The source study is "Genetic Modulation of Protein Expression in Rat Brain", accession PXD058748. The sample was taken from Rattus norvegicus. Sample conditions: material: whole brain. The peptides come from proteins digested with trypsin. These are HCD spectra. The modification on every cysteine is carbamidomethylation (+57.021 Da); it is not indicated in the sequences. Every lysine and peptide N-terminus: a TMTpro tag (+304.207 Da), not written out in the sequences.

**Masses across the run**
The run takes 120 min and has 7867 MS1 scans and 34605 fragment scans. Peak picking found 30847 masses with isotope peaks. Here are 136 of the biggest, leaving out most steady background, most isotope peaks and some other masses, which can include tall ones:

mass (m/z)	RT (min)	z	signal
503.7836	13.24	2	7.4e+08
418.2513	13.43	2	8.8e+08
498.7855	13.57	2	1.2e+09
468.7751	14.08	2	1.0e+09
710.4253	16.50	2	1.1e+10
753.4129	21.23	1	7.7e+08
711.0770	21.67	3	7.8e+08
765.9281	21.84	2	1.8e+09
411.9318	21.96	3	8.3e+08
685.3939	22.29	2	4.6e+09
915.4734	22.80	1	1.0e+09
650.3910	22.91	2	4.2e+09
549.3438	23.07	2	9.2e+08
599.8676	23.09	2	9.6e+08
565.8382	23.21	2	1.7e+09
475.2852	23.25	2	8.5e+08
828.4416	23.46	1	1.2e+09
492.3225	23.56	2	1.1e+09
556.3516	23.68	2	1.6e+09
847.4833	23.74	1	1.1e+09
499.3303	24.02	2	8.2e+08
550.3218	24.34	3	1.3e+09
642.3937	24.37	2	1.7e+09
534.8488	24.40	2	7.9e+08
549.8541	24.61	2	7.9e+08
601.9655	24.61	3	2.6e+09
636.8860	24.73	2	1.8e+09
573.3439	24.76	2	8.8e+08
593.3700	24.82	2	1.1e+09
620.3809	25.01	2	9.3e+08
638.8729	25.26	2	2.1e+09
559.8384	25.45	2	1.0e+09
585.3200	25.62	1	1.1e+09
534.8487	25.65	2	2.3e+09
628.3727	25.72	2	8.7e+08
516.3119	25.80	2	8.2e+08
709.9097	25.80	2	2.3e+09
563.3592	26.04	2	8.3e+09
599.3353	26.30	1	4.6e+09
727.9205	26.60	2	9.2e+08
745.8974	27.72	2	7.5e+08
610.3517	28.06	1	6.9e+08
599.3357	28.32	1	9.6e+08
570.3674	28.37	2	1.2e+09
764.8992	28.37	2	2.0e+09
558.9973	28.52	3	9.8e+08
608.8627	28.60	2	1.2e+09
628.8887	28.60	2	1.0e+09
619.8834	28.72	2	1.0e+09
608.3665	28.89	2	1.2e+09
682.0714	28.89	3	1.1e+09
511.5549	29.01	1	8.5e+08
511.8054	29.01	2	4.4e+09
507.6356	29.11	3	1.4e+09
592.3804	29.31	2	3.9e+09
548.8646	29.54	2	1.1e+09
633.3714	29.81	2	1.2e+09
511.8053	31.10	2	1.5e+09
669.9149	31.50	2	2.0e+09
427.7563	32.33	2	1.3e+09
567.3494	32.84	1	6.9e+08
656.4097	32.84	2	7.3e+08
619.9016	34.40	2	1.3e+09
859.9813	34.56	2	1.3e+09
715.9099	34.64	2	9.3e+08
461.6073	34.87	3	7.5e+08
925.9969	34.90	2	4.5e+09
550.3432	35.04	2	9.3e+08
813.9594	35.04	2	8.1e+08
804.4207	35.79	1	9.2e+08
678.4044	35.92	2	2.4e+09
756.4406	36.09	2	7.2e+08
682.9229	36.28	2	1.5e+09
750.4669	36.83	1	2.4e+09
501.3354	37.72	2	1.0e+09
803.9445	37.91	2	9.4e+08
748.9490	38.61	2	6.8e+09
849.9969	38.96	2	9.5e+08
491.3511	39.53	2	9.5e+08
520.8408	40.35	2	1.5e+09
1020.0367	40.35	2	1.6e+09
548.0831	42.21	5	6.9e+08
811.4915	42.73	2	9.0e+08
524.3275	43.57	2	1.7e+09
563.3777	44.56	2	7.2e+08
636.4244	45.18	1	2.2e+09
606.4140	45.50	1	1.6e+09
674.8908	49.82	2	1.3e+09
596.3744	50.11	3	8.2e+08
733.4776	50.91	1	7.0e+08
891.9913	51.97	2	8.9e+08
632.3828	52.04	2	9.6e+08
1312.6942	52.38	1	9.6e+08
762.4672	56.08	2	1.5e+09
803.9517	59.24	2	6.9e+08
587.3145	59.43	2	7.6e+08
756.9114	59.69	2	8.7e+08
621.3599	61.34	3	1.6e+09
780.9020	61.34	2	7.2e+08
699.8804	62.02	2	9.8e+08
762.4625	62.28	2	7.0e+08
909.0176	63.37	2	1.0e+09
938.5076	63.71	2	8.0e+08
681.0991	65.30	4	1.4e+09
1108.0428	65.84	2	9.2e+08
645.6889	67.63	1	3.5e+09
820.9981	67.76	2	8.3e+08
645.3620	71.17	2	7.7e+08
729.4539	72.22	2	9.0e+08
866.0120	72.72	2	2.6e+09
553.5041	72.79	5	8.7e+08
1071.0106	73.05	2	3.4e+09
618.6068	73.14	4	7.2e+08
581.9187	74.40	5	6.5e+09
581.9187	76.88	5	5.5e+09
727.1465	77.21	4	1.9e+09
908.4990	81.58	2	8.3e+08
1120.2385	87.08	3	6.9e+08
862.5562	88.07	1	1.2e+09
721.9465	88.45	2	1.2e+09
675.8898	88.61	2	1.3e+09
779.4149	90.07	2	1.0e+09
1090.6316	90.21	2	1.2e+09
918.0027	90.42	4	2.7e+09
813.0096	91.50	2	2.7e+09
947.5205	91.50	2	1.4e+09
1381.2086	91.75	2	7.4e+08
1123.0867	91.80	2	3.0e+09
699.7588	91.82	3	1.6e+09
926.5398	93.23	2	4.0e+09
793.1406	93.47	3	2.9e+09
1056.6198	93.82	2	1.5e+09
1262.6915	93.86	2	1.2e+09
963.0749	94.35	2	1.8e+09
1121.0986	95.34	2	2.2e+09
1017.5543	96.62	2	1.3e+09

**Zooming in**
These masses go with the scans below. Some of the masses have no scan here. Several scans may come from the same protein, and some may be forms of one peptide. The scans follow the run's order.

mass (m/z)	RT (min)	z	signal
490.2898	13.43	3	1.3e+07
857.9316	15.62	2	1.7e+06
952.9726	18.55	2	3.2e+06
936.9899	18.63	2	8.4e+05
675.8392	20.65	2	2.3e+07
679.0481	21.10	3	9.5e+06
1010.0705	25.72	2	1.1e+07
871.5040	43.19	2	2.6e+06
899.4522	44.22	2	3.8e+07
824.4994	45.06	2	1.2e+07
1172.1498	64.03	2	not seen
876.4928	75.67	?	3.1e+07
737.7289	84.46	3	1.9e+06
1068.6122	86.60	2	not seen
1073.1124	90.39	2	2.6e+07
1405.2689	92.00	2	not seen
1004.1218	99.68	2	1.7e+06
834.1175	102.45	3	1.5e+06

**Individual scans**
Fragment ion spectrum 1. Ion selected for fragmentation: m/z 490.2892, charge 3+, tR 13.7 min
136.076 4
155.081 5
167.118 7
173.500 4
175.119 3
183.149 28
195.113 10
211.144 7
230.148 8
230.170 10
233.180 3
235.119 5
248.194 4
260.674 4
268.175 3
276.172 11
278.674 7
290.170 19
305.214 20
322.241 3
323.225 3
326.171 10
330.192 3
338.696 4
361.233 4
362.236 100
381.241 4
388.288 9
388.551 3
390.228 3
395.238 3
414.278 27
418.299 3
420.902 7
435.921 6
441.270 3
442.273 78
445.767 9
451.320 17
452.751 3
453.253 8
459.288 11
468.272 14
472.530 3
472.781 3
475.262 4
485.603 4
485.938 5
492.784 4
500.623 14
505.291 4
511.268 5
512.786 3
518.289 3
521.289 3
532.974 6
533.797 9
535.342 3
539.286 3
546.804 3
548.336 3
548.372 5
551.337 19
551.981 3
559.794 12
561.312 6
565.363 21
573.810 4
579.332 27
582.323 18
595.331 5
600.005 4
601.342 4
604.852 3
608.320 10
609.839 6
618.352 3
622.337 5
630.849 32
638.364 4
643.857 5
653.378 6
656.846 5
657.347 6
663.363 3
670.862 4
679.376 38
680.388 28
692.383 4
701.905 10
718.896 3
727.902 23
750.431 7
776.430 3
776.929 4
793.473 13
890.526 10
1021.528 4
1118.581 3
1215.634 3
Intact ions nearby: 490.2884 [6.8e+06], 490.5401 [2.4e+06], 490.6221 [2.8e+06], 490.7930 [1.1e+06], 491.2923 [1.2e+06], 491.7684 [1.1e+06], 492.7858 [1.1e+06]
Top candidate: HHPLDNK (confidence 99%)
From: Glutamate receptor ionotropic, kainate 3 (Grik3, P42264)
Ion assignments: 290.170 is b2++, 305.214 is tag ion, 326.171 is int(PLD), 338.696 is b3++, 395.238 is b4++, 414.278 is a1, 442.273 is b1, 445.767 is y5++, 451.320 is y1, 452.751 is b5++, 505.291 is y6-H2O++, 548.336 is y2-NH3, 551.337 is a2, 565.363 is y2, 579.332 is b2, 663.363 is y3-NH3, 680.388 is y3, 793.473 is y4, 890.526 is y5

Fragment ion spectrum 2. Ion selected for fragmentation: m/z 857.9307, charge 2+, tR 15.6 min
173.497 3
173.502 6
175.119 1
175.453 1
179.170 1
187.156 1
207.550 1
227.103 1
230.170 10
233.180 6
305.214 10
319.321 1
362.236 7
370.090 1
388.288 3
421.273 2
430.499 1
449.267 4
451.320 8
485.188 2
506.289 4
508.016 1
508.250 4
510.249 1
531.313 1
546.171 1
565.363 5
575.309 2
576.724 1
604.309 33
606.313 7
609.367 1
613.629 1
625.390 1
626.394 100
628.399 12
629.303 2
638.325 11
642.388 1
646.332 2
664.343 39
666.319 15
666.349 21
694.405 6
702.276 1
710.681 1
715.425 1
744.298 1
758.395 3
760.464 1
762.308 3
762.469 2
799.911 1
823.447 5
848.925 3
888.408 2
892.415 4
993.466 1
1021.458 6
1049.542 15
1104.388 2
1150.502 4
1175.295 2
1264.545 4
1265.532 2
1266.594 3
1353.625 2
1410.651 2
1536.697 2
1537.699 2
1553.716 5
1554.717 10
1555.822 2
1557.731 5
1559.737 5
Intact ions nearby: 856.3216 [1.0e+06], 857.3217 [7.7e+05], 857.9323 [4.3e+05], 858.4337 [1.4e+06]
Top candidate: GSGCPEEENK (confidence 99%)
From: Glutamate receptor ionotropic, kainate 3 (Grik3, P42264)
Ion assignments: 305.214 is tag ion, 362.236 is b1, 421.273 is a2, 449.267 is b2, 451.320 is y1, 485.188 is int(PEEE), 506.289 is b3, 565.363 is y2, 638.325 is a4, 666.319 is b4, 694.405 is y3, 823.447 is y4, 848.925 is prec-H2O++, 892.415 is b6, 993.466 is a7, 1021.458 is b7, 1049.542 is y6, 1150.502 is b8, 1264.545 is b9, 1266.594 is y8, 1353.625 is y9

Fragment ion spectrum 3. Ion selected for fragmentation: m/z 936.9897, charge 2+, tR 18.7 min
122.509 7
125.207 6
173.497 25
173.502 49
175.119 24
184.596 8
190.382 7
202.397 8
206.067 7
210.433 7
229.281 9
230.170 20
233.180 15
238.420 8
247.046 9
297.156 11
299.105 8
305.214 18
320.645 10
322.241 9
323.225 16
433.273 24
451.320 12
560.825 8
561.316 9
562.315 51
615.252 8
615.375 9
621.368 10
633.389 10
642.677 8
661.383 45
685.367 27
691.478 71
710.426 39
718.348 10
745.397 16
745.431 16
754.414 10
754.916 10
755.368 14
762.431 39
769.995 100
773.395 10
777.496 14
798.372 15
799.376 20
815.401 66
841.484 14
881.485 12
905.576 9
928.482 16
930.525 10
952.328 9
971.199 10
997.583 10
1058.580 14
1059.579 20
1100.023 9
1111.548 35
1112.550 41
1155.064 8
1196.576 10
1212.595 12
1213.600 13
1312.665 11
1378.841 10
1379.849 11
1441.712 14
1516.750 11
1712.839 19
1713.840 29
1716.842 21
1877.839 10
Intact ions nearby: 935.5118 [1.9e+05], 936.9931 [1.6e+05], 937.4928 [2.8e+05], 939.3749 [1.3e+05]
Top candidate: QEVTPAQPPGSSSQR (confidence 99%)
From: RCG34418, isoform CRA_a (Ccdc137, A6HLD2)
Ion assignments: 175.119 is y1, 297.156 is int(PAQ), 305.214 is tag ion, 433.273 is b1, 562.315 is b2, 633.389 is a3, 661.383 is b3, 718.348 is y7, 762.431 is b4, 798.372 is y8-NH3, 815.401 is y8, 928.482 is prec-NH3++, 930.525 is b6, 1058.580 is b7, 1111.548 is y11, 1112.550 is y11 13C, 1212.595 is y12, 1213.600 is y12 13C

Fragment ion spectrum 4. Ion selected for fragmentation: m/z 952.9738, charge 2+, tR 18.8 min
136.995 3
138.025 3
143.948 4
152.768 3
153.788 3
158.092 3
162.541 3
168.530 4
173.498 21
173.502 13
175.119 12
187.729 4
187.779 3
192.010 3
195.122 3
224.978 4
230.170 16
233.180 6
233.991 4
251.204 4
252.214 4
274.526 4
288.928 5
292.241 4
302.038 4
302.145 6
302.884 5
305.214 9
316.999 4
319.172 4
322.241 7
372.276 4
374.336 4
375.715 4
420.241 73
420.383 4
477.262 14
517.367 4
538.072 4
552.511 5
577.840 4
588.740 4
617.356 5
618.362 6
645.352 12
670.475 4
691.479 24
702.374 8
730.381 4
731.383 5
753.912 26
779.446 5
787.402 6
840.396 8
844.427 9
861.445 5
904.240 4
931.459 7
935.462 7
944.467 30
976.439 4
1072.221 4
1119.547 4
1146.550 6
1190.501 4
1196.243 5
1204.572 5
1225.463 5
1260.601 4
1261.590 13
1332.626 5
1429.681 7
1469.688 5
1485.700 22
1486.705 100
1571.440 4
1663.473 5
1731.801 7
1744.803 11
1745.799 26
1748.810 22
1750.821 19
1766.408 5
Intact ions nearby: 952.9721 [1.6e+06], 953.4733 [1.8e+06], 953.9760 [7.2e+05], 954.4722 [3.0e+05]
Top candidate: DGPAGGTGGSGGPGGSLGSR (confidence 99%)
From: SH3 and multiple ankyrin repeat domains protein 1 (Shank1, Q9WV48)
Ion assignments: 158.092 is y1-NH3, 175.119 is y1, 302.145 is y3-NH3, 305.214 is tag ion, 319.172 is y3, 420.241 is b1, 477.262 is b2, 617.356 is a4, 645.352 is b4, 702.374 is b5, 730.381 is y8, 787.402 is y9, 844.427 is y10, 931.459 is y11, 944.467 is prec-NH3++, 1146.550 is y14, 1260.601 is y16, 1485.700 is y19

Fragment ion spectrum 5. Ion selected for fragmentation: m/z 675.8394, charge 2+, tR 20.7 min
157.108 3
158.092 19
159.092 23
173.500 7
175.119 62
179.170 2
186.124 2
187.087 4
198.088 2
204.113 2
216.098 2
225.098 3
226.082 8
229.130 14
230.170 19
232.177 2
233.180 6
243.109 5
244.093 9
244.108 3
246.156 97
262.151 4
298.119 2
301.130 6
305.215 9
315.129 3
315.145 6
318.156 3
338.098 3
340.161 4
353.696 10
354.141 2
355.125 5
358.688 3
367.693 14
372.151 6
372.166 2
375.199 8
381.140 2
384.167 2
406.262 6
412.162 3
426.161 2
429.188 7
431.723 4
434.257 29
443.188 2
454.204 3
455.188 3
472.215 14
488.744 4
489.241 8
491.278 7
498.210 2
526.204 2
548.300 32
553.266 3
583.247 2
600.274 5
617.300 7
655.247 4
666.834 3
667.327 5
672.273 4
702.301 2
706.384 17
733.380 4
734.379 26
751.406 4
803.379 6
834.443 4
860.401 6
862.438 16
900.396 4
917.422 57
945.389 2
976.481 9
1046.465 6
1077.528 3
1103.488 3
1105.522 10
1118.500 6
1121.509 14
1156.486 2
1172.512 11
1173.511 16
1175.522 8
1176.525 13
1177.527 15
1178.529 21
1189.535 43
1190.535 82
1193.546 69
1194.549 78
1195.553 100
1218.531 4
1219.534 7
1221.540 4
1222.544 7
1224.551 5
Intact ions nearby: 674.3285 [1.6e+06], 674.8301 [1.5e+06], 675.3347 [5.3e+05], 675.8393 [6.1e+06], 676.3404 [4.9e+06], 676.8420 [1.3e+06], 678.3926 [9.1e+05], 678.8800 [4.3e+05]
Top candidate: EGGWQNEAR (confidence 99%)
From: SH3 and multiple ankyrin repeat domains protein 1 (Shank1, Q9WV48)
Ion assignments: 157.108 is y1-H2O, 158.092 is y1-NH3, 159.092 is immonium W, 175.119 is y1, 229.130 is y2-NH3, 246.156 is y2, 301.130 is int(GGW), 305.215 is tag ion, 315.129 is int(NEA), 354.141 is int(QNE-H2O), 372.151 is int(QNE), 372.166 is int(GWQ), 375.199 is y3, 406.262 is a1, 429.188 is int(WQN), 434.257 is b1, 443.188 is int(QNEA), 472.215 is y4-NH3, 489.241 is y4, 491.278 is b2, 548.300 is b3, 600.274 is y5-NH3, 617.300 is y5, 666.834 is prec-H2O++, 667.327 is prec-NH3++, 706.384 is a4, 734.379 is b4, 803.379 is y6, 834.443 is a5, 860.401 is y7, 862.438 is b5, 900.396 is y8-NH3, 917.422 is y8, 976.481 is b6, 1077.528 is a7, 1105.522 is b7

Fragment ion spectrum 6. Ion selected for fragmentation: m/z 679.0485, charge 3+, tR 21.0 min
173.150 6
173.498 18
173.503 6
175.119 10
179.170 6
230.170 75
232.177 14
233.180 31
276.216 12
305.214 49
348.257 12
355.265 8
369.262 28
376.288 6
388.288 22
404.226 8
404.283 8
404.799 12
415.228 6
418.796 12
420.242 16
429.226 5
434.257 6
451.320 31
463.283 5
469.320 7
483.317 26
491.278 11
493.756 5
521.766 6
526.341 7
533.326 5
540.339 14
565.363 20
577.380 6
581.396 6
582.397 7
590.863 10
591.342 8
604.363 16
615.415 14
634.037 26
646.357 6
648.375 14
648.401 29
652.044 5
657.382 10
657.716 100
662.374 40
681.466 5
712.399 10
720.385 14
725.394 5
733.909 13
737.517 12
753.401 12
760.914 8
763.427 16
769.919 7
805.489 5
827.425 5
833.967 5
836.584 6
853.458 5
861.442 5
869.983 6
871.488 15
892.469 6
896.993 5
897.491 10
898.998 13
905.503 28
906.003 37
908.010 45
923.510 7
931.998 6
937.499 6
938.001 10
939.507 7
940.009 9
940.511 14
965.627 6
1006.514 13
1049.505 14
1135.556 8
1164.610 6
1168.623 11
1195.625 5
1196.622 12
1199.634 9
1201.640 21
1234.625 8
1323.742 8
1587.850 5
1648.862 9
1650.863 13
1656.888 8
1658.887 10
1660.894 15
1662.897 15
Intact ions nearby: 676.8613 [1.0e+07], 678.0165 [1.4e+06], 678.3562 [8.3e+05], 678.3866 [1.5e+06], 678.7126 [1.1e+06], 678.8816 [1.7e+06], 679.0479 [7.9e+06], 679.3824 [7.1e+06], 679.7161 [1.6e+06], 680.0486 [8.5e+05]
Top candidate: KVENEDM[Oxidation]NK (confidence 99%)
From: Septin-2 (Septin2, Q91Y81)
Ion assignments: 305.214 is tag ion, 369.262 is b1++, 418.796 is b2++, 451.320 is y1, 483.317 is b3++, 540.339 is b4++, 565.363 is y2, 648.401 is y3-CH4SO, 657.716 is prec-CH4SO+++, 662.374 is b6++, 712.399 is y3, 737.517 is b1, 763.427 is y4-CH4SO, 827.425 is y4, 836.584 is b2, 892.469 is y5-CH4SO, 965.627 is b3, 1006.514 is y6-CH4SO, 1135.556 is y7-CH4SO, 1234.625 is y8-CH4SO, 1323.742 is b6

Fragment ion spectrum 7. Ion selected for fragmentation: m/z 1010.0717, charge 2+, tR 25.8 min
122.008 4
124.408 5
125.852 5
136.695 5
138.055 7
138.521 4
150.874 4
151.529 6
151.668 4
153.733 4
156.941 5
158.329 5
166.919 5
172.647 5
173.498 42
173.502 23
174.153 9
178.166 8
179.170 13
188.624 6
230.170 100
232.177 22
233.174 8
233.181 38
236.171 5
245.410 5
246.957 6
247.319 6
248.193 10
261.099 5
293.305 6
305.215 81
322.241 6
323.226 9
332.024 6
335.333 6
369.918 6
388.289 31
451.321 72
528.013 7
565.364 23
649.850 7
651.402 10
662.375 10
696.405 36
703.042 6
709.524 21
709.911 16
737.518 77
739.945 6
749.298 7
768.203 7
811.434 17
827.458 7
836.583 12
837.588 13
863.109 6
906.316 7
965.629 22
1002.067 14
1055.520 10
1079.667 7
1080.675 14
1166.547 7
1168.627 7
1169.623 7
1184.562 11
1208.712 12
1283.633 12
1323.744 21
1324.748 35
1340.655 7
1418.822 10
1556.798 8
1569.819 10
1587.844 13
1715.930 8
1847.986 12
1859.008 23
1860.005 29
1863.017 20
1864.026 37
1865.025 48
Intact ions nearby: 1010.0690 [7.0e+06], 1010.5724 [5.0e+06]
Compared with scan 6, this peptide measures about 15.99 Da lighter. Shared peaks include scan 6's b1, b2, b3, b6, b6++, y1 and y2. Shifted by that mass: scan 6's y3 to 696.405, y4 to 811.434.
Top candidate: KVENEDMNK (confidence 99%)
From: Septin-2 (Septin2, Q91Y81)
Ion assignments: 305.215 is tag ion, 451.321 is y1, 565.364 is y2, 662.375 is b6++, 696.405 is y3, 709.524 is a1, 737.518 is b1, 811.434 is y4, 836.583 is b2, 965.629 is b3, 1079.667 is b4, 1208.712 is b5, 1323.744 is b6

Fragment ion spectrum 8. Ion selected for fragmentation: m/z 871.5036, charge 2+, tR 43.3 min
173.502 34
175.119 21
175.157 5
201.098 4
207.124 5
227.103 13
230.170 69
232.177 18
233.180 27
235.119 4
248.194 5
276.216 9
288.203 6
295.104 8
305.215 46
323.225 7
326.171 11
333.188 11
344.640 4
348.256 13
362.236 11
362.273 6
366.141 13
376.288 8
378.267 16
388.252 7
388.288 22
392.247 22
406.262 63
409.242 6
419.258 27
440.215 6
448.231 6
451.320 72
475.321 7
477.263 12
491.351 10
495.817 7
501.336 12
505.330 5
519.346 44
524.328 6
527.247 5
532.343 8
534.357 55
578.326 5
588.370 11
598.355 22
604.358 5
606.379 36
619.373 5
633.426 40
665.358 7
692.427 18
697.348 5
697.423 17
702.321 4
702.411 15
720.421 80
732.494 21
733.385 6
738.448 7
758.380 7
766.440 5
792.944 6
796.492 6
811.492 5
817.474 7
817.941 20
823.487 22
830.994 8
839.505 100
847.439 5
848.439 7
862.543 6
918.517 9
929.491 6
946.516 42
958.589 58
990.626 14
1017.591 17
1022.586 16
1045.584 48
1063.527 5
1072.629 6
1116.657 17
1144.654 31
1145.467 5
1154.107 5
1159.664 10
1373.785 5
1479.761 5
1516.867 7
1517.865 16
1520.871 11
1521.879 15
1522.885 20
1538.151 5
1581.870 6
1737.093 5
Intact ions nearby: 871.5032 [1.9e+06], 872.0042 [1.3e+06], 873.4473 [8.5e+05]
Top candidate: TISNPEVVM[Oxidation]K (confidence 99%)
From: Afadin (Afdn, O35889)
Ion assignments: 305.215 is tag ion, 326.171 is int(PEV), 378.267 is a1, 406.262 is b1, 440.215 is int(NPEV), 451.320 is y1, 491.351 is a2, 501.336 is b2-H2O, 519.346 is b2, 534.357 is y2-CH4SO, 588.370 is b3-H2O, 598.355 is y2, 606.379 is b3, 633.426 is y3-CH4SO, 692.427 is a4, 697.423 is y3, 702.411 is b4-H2O, 720.421 is b4, 732.494 is y4-CH4SO, 796.492 is y4, 817.474 is b5, 839.505 is prec-CH4SO++, 918.517 is a6, 929.491 is b6-NH3, 946.516 is b6, 958.589 is y6-CH4SO, 1017.591 is a7, 1022.586 is y6, 1045.584 is b7, 1072.629 is y7-CH4SO, 1116.657 is a8, 1144.654 is b8, 1159.664 is y8-CH4SO

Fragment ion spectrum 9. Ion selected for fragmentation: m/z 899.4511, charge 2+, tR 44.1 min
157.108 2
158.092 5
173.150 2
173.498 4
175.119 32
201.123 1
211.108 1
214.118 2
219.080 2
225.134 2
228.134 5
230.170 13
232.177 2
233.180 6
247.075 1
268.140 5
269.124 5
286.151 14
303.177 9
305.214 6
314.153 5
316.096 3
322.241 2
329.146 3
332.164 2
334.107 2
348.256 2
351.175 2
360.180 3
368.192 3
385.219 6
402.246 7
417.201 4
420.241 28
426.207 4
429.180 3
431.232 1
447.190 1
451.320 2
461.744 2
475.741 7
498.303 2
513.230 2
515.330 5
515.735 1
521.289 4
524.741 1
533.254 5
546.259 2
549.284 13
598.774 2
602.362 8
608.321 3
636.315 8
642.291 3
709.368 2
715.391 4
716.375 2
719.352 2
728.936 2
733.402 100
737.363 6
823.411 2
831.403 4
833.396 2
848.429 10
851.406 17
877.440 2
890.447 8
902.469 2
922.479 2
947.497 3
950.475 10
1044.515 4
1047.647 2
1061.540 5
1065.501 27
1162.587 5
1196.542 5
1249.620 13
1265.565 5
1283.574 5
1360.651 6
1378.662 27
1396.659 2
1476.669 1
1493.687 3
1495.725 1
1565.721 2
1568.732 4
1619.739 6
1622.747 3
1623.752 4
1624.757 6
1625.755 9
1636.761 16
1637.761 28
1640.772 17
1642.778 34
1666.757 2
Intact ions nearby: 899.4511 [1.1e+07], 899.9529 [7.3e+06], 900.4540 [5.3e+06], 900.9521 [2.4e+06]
Top candidate: DESTNVDMSLVQR (confidence 99%)
From: Annexin (Anxa11, F7FLB7)
Ion assignments: 157.108 is y1-H2O, 158.092 is y1-NH3, 175.119 is y1, 201.123 is int(SL), 214.118 is int(NV), 219.080 is int(MS), 228.134 is int(VQ), 247.075 is int(DM), 286.151 is y2-NH3, 303.177 is y2, 305.214 is tag ion, 314.153 is int(MSL-H2O), 316.096 is int(DMS-H2O), 329.146 is int(NVD), 332.164 is int(MSL), 334.107 is int(DMS), 385.219 is y3-NH3, 402.246 is y3, 420.241 is b1, 431.232 is int(MSLV), 447.190 is int(DMSL), 498.303 is y4-NH3, 515.330 is y4, 521.289 is a2, 549.284 is b2, 602.362 is y5, 608.321 is a3, 636.315 is b3, 709.368 is a4, 715.391 is y6-H2O, 716.375 is y6-NH3, 719.352 is b4-H2O, 733.402 is y6, 737.363 is b4, 823.411 is a5, 831.403 is y7-NH3, 833.396 is b5-H2O, 848.429 is y7, 851.406 is b5, 890.447 is prec-H2O++, 922.479 is a6, 947.497 is y8, 950.475 is b6, 1044.515 is y9-NH3, 1061.540 is y9, 1065.501 is b7, 1162.587 is y10, 1196.542 is b8, 1249.620 is y11, 1265.565 is b9-H2O, 1283.574 is b9, 1360.651 is y12-H2O, 1378.662 is y12, 1396.659 is b10, 1495.725 is b11

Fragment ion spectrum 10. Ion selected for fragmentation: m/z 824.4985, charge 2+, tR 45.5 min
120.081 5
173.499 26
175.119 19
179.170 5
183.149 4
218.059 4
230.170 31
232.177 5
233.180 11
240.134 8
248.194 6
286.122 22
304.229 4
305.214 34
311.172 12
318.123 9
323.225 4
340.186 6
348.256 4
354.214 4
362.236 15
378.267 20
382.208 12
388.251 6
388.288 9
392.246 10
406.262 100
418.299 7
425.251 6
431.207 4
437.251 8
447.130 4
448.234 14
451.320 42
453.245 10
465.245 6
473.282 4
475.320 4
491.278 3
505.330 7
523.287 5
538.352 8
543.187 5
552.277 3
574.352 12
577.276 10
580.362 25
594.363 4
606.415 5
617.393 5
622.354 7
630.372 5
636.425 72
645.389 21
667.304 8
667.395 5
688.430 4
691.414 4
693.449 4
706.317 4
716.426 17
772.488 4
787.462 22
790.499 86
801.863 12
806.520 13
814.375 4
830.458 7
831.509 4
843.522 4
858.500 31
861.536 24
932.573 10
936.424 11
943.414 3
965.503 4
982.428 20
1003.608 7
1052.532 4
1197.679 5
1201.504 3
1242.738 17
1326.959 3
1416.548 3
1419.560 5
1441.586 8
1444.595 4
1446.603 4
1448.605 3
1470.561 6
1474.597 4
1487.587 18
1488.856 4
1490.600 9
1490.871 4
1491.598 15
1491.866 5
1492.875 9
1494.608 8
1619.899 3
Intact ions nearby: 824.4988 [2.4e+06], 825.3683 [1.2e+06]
Top candidate: TPAAAAAPLEK (confidence 99%)
From: CAP-Gly domain-containing linker protein 1 (Clip1, Q9JK25)
Ion assignments: 240.134 is int(PAA), 305.214 is tag ion, 311.172 is int(PAAA), 340.186 is int(PLE), 378.267 is a1, 382.208 is int(PAAAA), 406.262 is b1, 451.320 is y1, 453.245 is int(PAAAAA), 475.320 is a2, 574.352 is b3, 580.362 is y2, 617.393 is a4, 645.389 is b4, 688.430 is a5, 693.449 is y3, 716.426 is b5, 772.488 is y4-H2O, 787.462 is b6, 790.499 is y4, 843.522 is y5-H2O, 858.500 is b7, 861.536 is y5, 932.573 is y6, 1003.608 is y7, 1197.679 is b10, 1242.738 is y10

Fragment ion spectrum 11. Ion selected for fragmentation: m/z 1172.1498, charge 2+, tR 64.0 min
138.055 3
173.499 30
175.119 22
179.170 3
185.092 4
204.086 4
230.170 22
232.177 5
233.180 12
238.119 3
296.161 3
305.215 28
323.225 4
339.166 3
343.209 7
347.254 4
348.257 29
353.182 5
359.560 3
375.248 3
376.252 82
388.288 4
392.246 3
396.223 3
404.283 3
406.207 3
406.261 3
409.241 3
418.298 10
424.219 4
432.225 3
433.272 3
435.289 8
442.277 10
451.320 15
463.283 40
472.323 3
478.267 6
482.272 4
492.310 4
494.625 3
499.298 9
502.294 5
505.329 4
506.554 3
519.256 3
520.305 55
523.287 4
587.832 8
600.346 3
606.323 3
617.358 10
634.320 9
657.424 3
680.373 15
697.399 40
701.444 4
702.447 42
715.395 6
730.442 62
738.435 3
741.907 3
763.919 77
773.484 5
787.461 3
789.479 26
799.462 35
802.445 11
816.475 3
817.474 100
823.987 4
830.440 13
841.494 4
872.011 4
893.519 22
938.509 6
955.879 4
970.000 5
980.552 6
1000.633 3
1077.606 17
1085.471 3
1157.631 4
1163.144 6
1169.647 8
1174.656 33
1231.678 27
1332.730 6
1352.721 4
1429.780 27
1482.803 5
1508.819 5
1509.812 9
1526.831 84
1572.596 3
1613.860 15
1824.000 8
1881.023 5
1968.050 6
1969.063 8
Top candidate: ASGPLSPPTGPPSPVPTGPAVR (confidence 99%)
From: Tuberin (Tsc2, P49816)
Ion assignments: 175.119 is y1, 185.092 is int(SP), 296.161 is int(PPT), 305.215 is tag ion, 339.166 is int(GPPS), 348.257 is a1, 353.182 is int(PPTG), 376.252 is b1, 424.219 is int(PTGPA), 435.289 is a2, 442.277 is y4, 463.283 is b2, 478.267 is int(PPSPV), 482.272 is y5-NH3, 492.310 is a3, 499.298 is y5, 502.294 is b3-H2O, 520.305 is b3, 523.287 is int(PTGPAV), 587.832 is y12++, 600.346 is y6, 617.358 is b4, 680.373 is y7-NH3, 697.399 is y7, 702.447 is a5, 715.395 is y15++, 730.442 is b5, 763.919 is y16++, 789.479 is a6, 799.462 is b6-H2O, 817.474 is b6, 893.519 is y9, 980.552 is y10, 1077.606 is y11, 1157.631 is y12-NH3, 1163.144 is prec-H2O++, 1169.647 is b10, 1174.656 is y12, 1231.678 is y13, 1332.730 is y14, 1429.780 is y15, 1508.819 is y16-H2O, 1509.812 is y16-NH3, 1526.831 is y16, 1613.860 is y17, 1824.000 is y19, 1881.023 is y20, 1968.050 is y21, 1969.063 is y21 13C

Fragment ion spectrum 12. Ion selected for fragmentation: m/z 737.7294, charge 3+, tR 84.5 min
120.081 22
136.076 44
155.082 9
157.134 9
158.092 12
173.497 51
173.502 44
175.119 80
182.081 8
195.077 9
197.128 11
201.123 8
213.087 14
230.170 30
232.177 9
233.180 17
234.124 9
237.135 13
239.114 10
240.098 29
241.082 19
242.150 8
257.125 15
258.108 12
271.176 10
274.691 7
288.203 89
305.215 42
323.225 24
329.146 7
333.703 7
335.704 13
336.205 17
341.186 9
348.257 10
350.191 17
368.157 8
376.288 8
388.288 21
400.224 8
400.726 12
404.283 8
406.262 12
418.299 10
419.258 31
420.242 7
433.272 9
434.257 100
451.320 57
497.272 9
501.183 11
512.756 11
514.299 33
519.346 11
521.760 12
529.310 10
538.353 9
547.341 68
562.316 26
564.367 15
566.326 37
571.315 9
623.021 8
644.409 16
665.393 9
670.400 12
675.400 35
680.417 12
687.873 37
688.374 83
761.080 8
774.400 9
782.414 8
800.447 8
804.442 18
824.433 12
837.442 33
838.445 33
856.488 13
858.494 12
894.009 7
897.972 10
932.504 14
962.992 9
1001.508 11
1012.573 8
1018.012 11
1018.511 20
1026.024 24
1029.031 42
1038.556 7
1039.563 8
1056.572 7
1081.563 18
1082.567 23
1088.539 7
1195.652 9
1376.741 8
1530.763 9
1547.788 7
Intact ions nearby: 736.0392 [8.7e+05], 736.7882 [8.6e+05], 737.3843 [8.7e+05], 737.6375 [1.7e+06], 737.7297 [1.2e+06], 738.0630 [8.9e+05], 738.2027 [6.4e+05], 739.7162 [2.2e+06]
Top candidate: NFVGDYLGLEERPELR (confidence 99%)
From: Myosin IF (Myo1f, A0ABK0M395)
Ion assignments: 120.081 is immonium F, 136.076 is immonium Y, 158.092 is y1-NH3, 175.119 is y1, 271.176 is y2-NH3, 288.203 is y2, 305.215 is tag ion, 335.704 is y5++, 400.224 is y6++, 419.258 is b1, 497.272 is y4-NH3, 514.299 is y4, 566.326 is b2, 665.393 is b3, 670.400 is y5, 687.873 is y11++, 782.414 is y6-NH3, 837.442 is b5, 838.445 is b5 13C, 897.972 is b13++, 1081.563 is y9-NH3, 1082.567 is y9-NH3 13C

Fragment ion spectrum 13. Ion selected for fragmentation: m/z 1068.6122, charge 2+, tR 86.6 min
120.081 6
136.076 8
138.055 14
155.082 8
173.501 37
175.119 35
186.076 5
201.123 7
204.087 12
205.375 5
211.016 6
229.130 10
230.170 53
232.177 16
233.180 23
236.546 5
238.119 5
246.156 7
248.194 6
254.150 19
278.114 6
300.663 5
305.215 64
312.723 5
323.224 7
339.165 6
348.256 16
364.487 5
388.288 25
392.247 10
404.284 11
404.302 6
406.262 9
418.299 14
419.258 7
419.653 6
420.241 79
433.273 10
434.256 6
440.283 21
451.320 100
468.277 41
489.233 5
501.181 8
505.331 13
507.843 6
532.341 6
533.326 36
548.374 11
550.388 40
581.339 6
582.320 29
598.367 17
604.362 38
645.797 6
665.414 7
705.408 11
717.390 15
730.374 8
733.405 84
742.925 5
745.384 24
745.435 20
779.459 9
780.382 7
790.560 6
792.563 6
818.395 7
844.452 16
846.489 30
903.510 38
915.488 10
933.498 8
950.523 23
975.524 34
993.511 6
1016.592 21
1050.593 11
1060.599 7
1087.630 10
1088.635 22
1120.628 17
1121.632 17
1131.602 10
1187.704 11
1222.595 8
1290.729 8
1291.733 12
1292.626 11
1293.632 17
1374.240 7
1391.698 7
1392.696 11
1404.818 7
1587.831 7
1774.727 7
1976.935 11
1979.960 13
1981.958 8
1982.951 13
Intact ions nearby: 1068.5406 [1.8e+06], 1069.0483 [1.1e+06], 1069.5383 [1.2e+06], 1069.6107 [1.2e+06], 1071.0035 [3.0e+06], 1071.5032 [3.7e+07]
Top candidate: DLAEIGIAVGNNDVK (confidence 99%)
From: Kinesin-1 heavy chain (Kif5b, Q2PQA9)
Ion assignments: 305.215 is tag ion, 392.247 is a1, 420.241 is b1, 451.320 is y1, 505.331 is a2, 533.326 is b2, 550.388 is y2, 604.362 is b3, 665.414 is y3, 705.408 is a4, 733.405 is b4, 779.459 is y4, 846.489 is b5, 903.510 is b6, 933.498 is y6-NH3, 950.523 is y6, 1016.592 is b7, 1087.630 is b8, 1120.628 is y8, 1121.632 is y8 13C, 1290.729 is y10, 1291.733 is y10 13C

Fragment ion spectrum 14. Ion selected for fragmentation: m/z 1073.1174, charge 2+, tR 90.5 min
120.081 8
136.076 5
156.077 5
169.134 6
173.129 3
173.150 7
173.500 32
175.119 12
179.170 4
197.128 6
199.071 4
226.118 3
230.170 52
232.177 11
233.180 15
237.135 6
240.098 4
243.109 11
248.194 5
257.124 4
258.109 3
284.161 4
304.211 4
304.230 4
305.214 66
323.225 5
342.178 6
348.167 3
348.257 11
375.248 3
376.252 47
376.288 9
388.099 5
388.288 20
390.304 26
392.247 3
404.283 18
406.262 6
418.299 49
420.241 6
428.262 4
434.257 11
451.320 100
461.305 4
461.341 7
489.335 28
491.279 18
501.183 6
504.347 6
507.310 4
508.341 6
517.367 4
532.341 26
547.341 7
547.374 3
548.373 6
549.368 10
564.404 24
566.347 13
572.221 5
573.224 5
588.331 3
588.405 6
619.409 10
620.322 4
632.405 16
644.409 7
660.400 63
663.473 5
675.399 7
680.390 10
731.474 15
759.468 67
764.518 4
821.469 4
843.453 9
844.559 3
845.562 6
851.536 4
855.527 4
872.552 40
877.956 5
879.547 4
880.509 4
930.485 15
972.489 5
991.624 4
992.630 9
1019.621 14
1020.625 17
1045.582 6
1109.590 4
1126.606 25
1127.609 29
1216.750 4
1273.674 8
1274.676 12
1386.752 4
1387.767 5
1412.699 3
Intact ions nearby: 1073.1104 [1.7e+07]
Top candidate: LNQVIFPVSYNDK (confidence 99%)
From: N-alpha-acetyltransferase 50 (Naa50, A0A8I5ZQ10)
Ion assignments: 120.081 is immonium F, 136.076 is immonium Y, 169.134 is int(PV-CO), 197.128 is int(PV), 243.109 is int(NQ), 284.161 is int(PVS), 305.214 is tag ion, 342.178 is int(NQV), 390.304 is a1, 418.299 is b1, 451.320 is y1, 504.347 is a2, 532.341 is b2, 566.347 is y2, 632.405 is a3, 660.400 is b3, 680.390 is y3, 731.474 is a4, 759.468 is b4, 843.453 is y4, 844.559 is a5, 855.527 is b5-NH3, 872.552 is b5, 930.485 is y5, 991.624 is a6, 1019.621 is b6, 1020.625 is b6 13C, 1109.590 is y7-NH3, 1126.606 is y7, 1127.609 is y7 13C, 1273.674 is y8, 1274.676 is y8 13C, 1386.752 is y9, 1387.767 is y9 13C

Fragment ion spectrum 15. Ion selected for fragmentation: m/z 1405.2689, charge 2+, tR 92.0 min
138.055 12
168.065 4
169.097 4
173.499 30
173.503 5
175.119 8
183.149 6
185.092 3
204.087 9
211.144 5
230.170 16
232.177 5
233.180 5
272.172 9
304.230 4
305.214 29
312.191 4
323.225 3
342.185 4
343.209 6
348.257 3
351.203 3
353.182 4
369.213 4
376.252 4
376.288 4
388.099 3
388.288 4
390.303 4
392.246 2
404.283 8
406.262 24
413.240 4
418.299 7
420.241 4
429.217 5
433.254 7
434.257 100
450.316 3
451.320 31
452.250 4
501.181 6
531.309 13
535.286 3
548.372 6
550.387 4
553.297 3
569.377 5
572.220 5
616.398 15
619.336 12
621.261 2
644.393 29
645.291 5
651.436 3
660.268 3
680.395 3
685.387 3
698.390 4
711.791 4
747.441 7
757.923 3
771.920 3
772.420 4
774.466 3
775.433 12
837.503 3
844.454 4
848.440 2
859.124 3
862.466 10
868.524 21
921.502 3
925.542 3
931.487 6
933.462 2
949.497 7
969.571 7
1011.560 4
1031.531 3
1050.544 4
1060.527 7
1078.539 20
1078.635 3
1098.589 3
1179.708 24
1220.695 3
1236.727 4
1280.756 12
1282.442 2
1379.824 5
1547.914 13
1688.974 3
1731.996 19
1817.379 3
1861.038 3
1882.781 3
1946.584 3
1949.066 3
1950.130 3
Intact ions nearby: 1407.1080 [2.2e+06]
Top candidate: EPIMSSEPSPAVTPITPTTLIAPR (confidence 99%)
From: Sorting nexin-2 (Snx2, F7ENB2)
Ion assignments: 169.097 is int(PA), 175.119 is y1, 183.149 is int(PI-CO), 185.092 is int(PS), 211.144 is int(PI), 272.172 is y2, 305.214 is tag ion, 312.191 is int(TPI), 342.185 is int(PIM), 343.209 is y3, 353.182 is int(PSPA), 369.213 is int(PAVT), 406.262 is a1, 413.240 is int(TPIT), 429.217 is int(PIMS), 434.257 is b1, 452.250 is int(PSPAV), 531.309 is b2, 553.297 is int(PSPAVT), 569.377 is y5, 616.398 is a3, 644.393 is b3, 645.291 is int(PIMSSE), 747.441 is a4, 774.466 is y15++, 775.433 is b4, 844.454 is b5-H2O, 862.466 is b5, 868.524 is y8, 921.502 is a6, 931.487 is b6-H2O, 949.497 is b6, 969.571 is y9, 1050.544 is a7, 1060.527 is b7-H2O, 1078.539 is b7, 1179.708 is y11, 1280.756 is y12, 1379.824 is y13, 1547.914 is y15, 1731.996 is y17, 1861.038 is y18

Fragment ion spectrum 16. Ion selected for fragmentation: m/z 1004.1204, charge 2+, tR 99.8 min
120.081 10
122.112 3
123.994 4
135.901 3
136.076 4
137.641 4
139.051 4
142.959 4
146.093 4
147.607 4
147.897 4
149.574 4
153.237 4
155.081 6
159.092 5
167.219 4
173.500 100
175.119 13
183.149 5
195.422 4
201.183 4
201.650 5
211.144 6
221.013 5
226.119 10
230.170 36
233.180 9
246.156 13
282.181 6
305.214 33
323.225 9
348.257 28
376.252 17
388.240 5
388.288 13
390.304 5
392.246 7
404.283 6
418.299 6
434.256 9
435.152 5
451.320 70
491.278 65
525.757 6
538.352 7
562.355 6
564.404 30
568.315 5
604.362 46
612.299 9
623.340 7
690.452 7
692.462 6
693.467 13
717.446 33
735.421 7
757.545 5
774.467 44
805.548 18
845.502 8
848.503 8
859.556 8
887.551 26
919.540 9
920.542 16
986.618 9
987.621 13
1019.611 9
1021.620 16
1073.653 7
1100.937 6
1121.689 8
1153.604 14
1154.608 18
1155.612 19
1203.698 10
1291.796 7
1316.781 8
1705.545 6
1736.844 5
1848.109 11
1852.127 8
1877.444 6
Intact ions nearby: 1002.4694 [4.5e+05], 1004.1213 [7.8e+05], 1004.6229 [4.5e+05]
Top candidate: ADLLGIVSELQLK (confidence 99%)
From: Optineurin (Optn, Q8R5M4)
Ion assignments: 305.214 is tag ion, 348.257 is a1, 376.252 is b1, 451.320 is y1, 491.278 is b2, 564.404 is y2, 604.362 is b3, 692.462 is y3, 717.446 is b4, 774.467 is b5, 805.548 is y4, 859.556 is a6, 887.551 is b6, 986.618 is b7, 1021.620 is y6, 1073.653 is b8

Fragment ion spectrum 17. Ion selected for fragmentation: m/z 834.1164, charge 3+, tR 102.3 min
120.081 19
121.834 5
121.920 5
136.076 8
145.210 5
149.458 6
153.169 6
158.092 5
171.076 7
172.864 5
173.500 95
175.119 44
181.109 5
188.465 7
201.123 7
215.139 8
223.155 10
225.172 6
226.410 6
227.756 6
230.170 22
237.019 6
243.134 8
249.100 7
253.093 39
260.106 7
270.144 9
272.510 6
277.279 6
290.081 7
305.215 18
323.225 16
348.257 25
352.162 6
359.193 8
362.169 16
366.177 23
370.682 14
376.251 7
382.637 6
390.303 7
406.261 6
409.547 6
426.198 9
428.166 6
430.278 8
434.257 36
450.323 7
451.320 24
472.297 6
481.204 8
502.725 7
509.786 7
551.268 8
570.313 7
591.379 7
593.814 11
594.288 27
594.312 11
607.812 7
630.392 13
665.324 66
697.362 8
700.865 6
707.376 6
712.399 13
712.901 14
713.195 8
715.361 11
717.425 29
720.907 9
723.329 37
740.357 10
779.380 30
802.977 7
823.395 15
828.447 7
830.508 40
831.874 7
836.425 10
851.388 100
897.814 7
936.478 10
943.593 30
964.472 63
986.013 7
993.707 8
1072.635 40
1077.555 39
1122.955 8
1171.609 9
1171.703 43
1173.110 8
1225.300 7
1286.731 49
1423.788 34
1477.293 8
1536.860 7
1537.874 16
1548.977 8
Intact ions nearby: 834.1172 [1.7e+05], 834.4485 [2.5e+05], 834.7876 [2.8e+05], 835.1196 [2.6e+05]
Top candidate: ECEQILHDVELLSSLALAR (confidence 99%)
From: Alpha-mannosidase 2C1 (Man2c1, P21139)
Ion assignments: 158.092 is y1-NH3, 175.119 is y1, 201.123 is int(LS), 215.139 is int(EL-CO), 243.134 is int(EL), 253.093 is int(HD), 290.081 is int(CE), 305.215 is tag ion, 352.162 is int(HDV), 359.193 is int(SSLA), 366.177 is int(LHD), 406.261 is a1, 430.278 is y4, 434.257 is b1, 472.297 is y9++, 481.204 is int(HDVE), 594.288 is b2, 607.812 is b7++, 630.392 is y6, 665.324 is b8++, 712.399 is y13++, 712.901 is y13++ 13C, 717.425 is y7, 723.329 is b3, 779.380 is b10++, 823.395 is a4, 828.447 is prec-NH3+++, 830.508 is y8, 851.388 is b4, 936.478 is a5, 943.593 is y9, 964.472 is b5, 1072.635 is y10, 1077.555 is b6, 1171.703 is y11, 1286.731 is y12, 1423.788 is y13, 1536.860 is y14

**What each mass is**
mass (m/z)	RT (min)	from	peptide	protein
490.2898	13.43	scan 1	HHPLDNK	Grik3
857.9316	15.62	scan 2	GSGCPEEENK	Grik3
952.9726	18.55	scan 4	DGPAGGTGGSGGPGGSLGSR	Shank1
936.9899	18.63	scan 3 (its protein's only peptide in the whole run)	QEVTPAQPPGSSSQR	Ccdc137 (rests on one peptide)
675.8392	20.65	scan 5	EGGWQNEAR	Shank1
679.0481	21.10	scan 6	KVENEDM[Oxidation]NK	Septin2
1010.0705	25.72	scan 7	KVENEDMNK	Septin2
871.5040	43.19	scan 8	TISNPEVVM[Oxidation]K	Afdn
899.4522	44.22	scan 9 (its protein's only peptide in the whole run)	DESTNVDMSLVQR	Anxa11 (rests on one peptide)
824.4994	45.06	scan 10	TPAAAAAPLEK	Clip1
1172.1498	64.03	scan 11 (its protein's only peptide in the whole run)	ASGPLSPPTGPPSPVPTGPAVR	Tsc2 (rests on one peptide)
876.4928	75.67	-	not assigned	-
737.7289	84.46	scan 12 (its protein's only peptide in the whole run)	NFVGDYLGLEERPELR	Myo1f (rests on one peptide)
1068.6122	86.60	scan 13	DLAEIGIAVGNNDVK	Kif5b
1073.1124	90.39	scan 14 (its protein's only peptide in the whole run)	LNQVIFPVSYNDK	Naa50 (rests on one peptide)
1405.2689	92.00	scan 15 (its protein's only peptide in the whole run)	EPIMSSEPSPAVTPITPTTLIAPR	Snx2 (rests on one peptide)
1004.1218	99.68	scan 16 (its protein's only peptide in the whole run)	ADLLGIVSELQLK	Optn (rests on one peptide)
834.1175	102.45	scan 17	ECEQILHDVELLSSLALAR	Man2c1

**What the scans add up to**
- Scans 1 and 2: 2 peptides of Glutamate receptor ionotropic, kainate 3 (Grik3, P42264). These scans cover residues 139-145 and 802-811 of its 919 residues.
- Scans 4 and 5: 2 peptides of SH3 and multiple ankyrin repeat domains protein 1 (Shank1, Q9WV48). These scans cover residues 525-544 and 1247-1255 of its 2167 residues.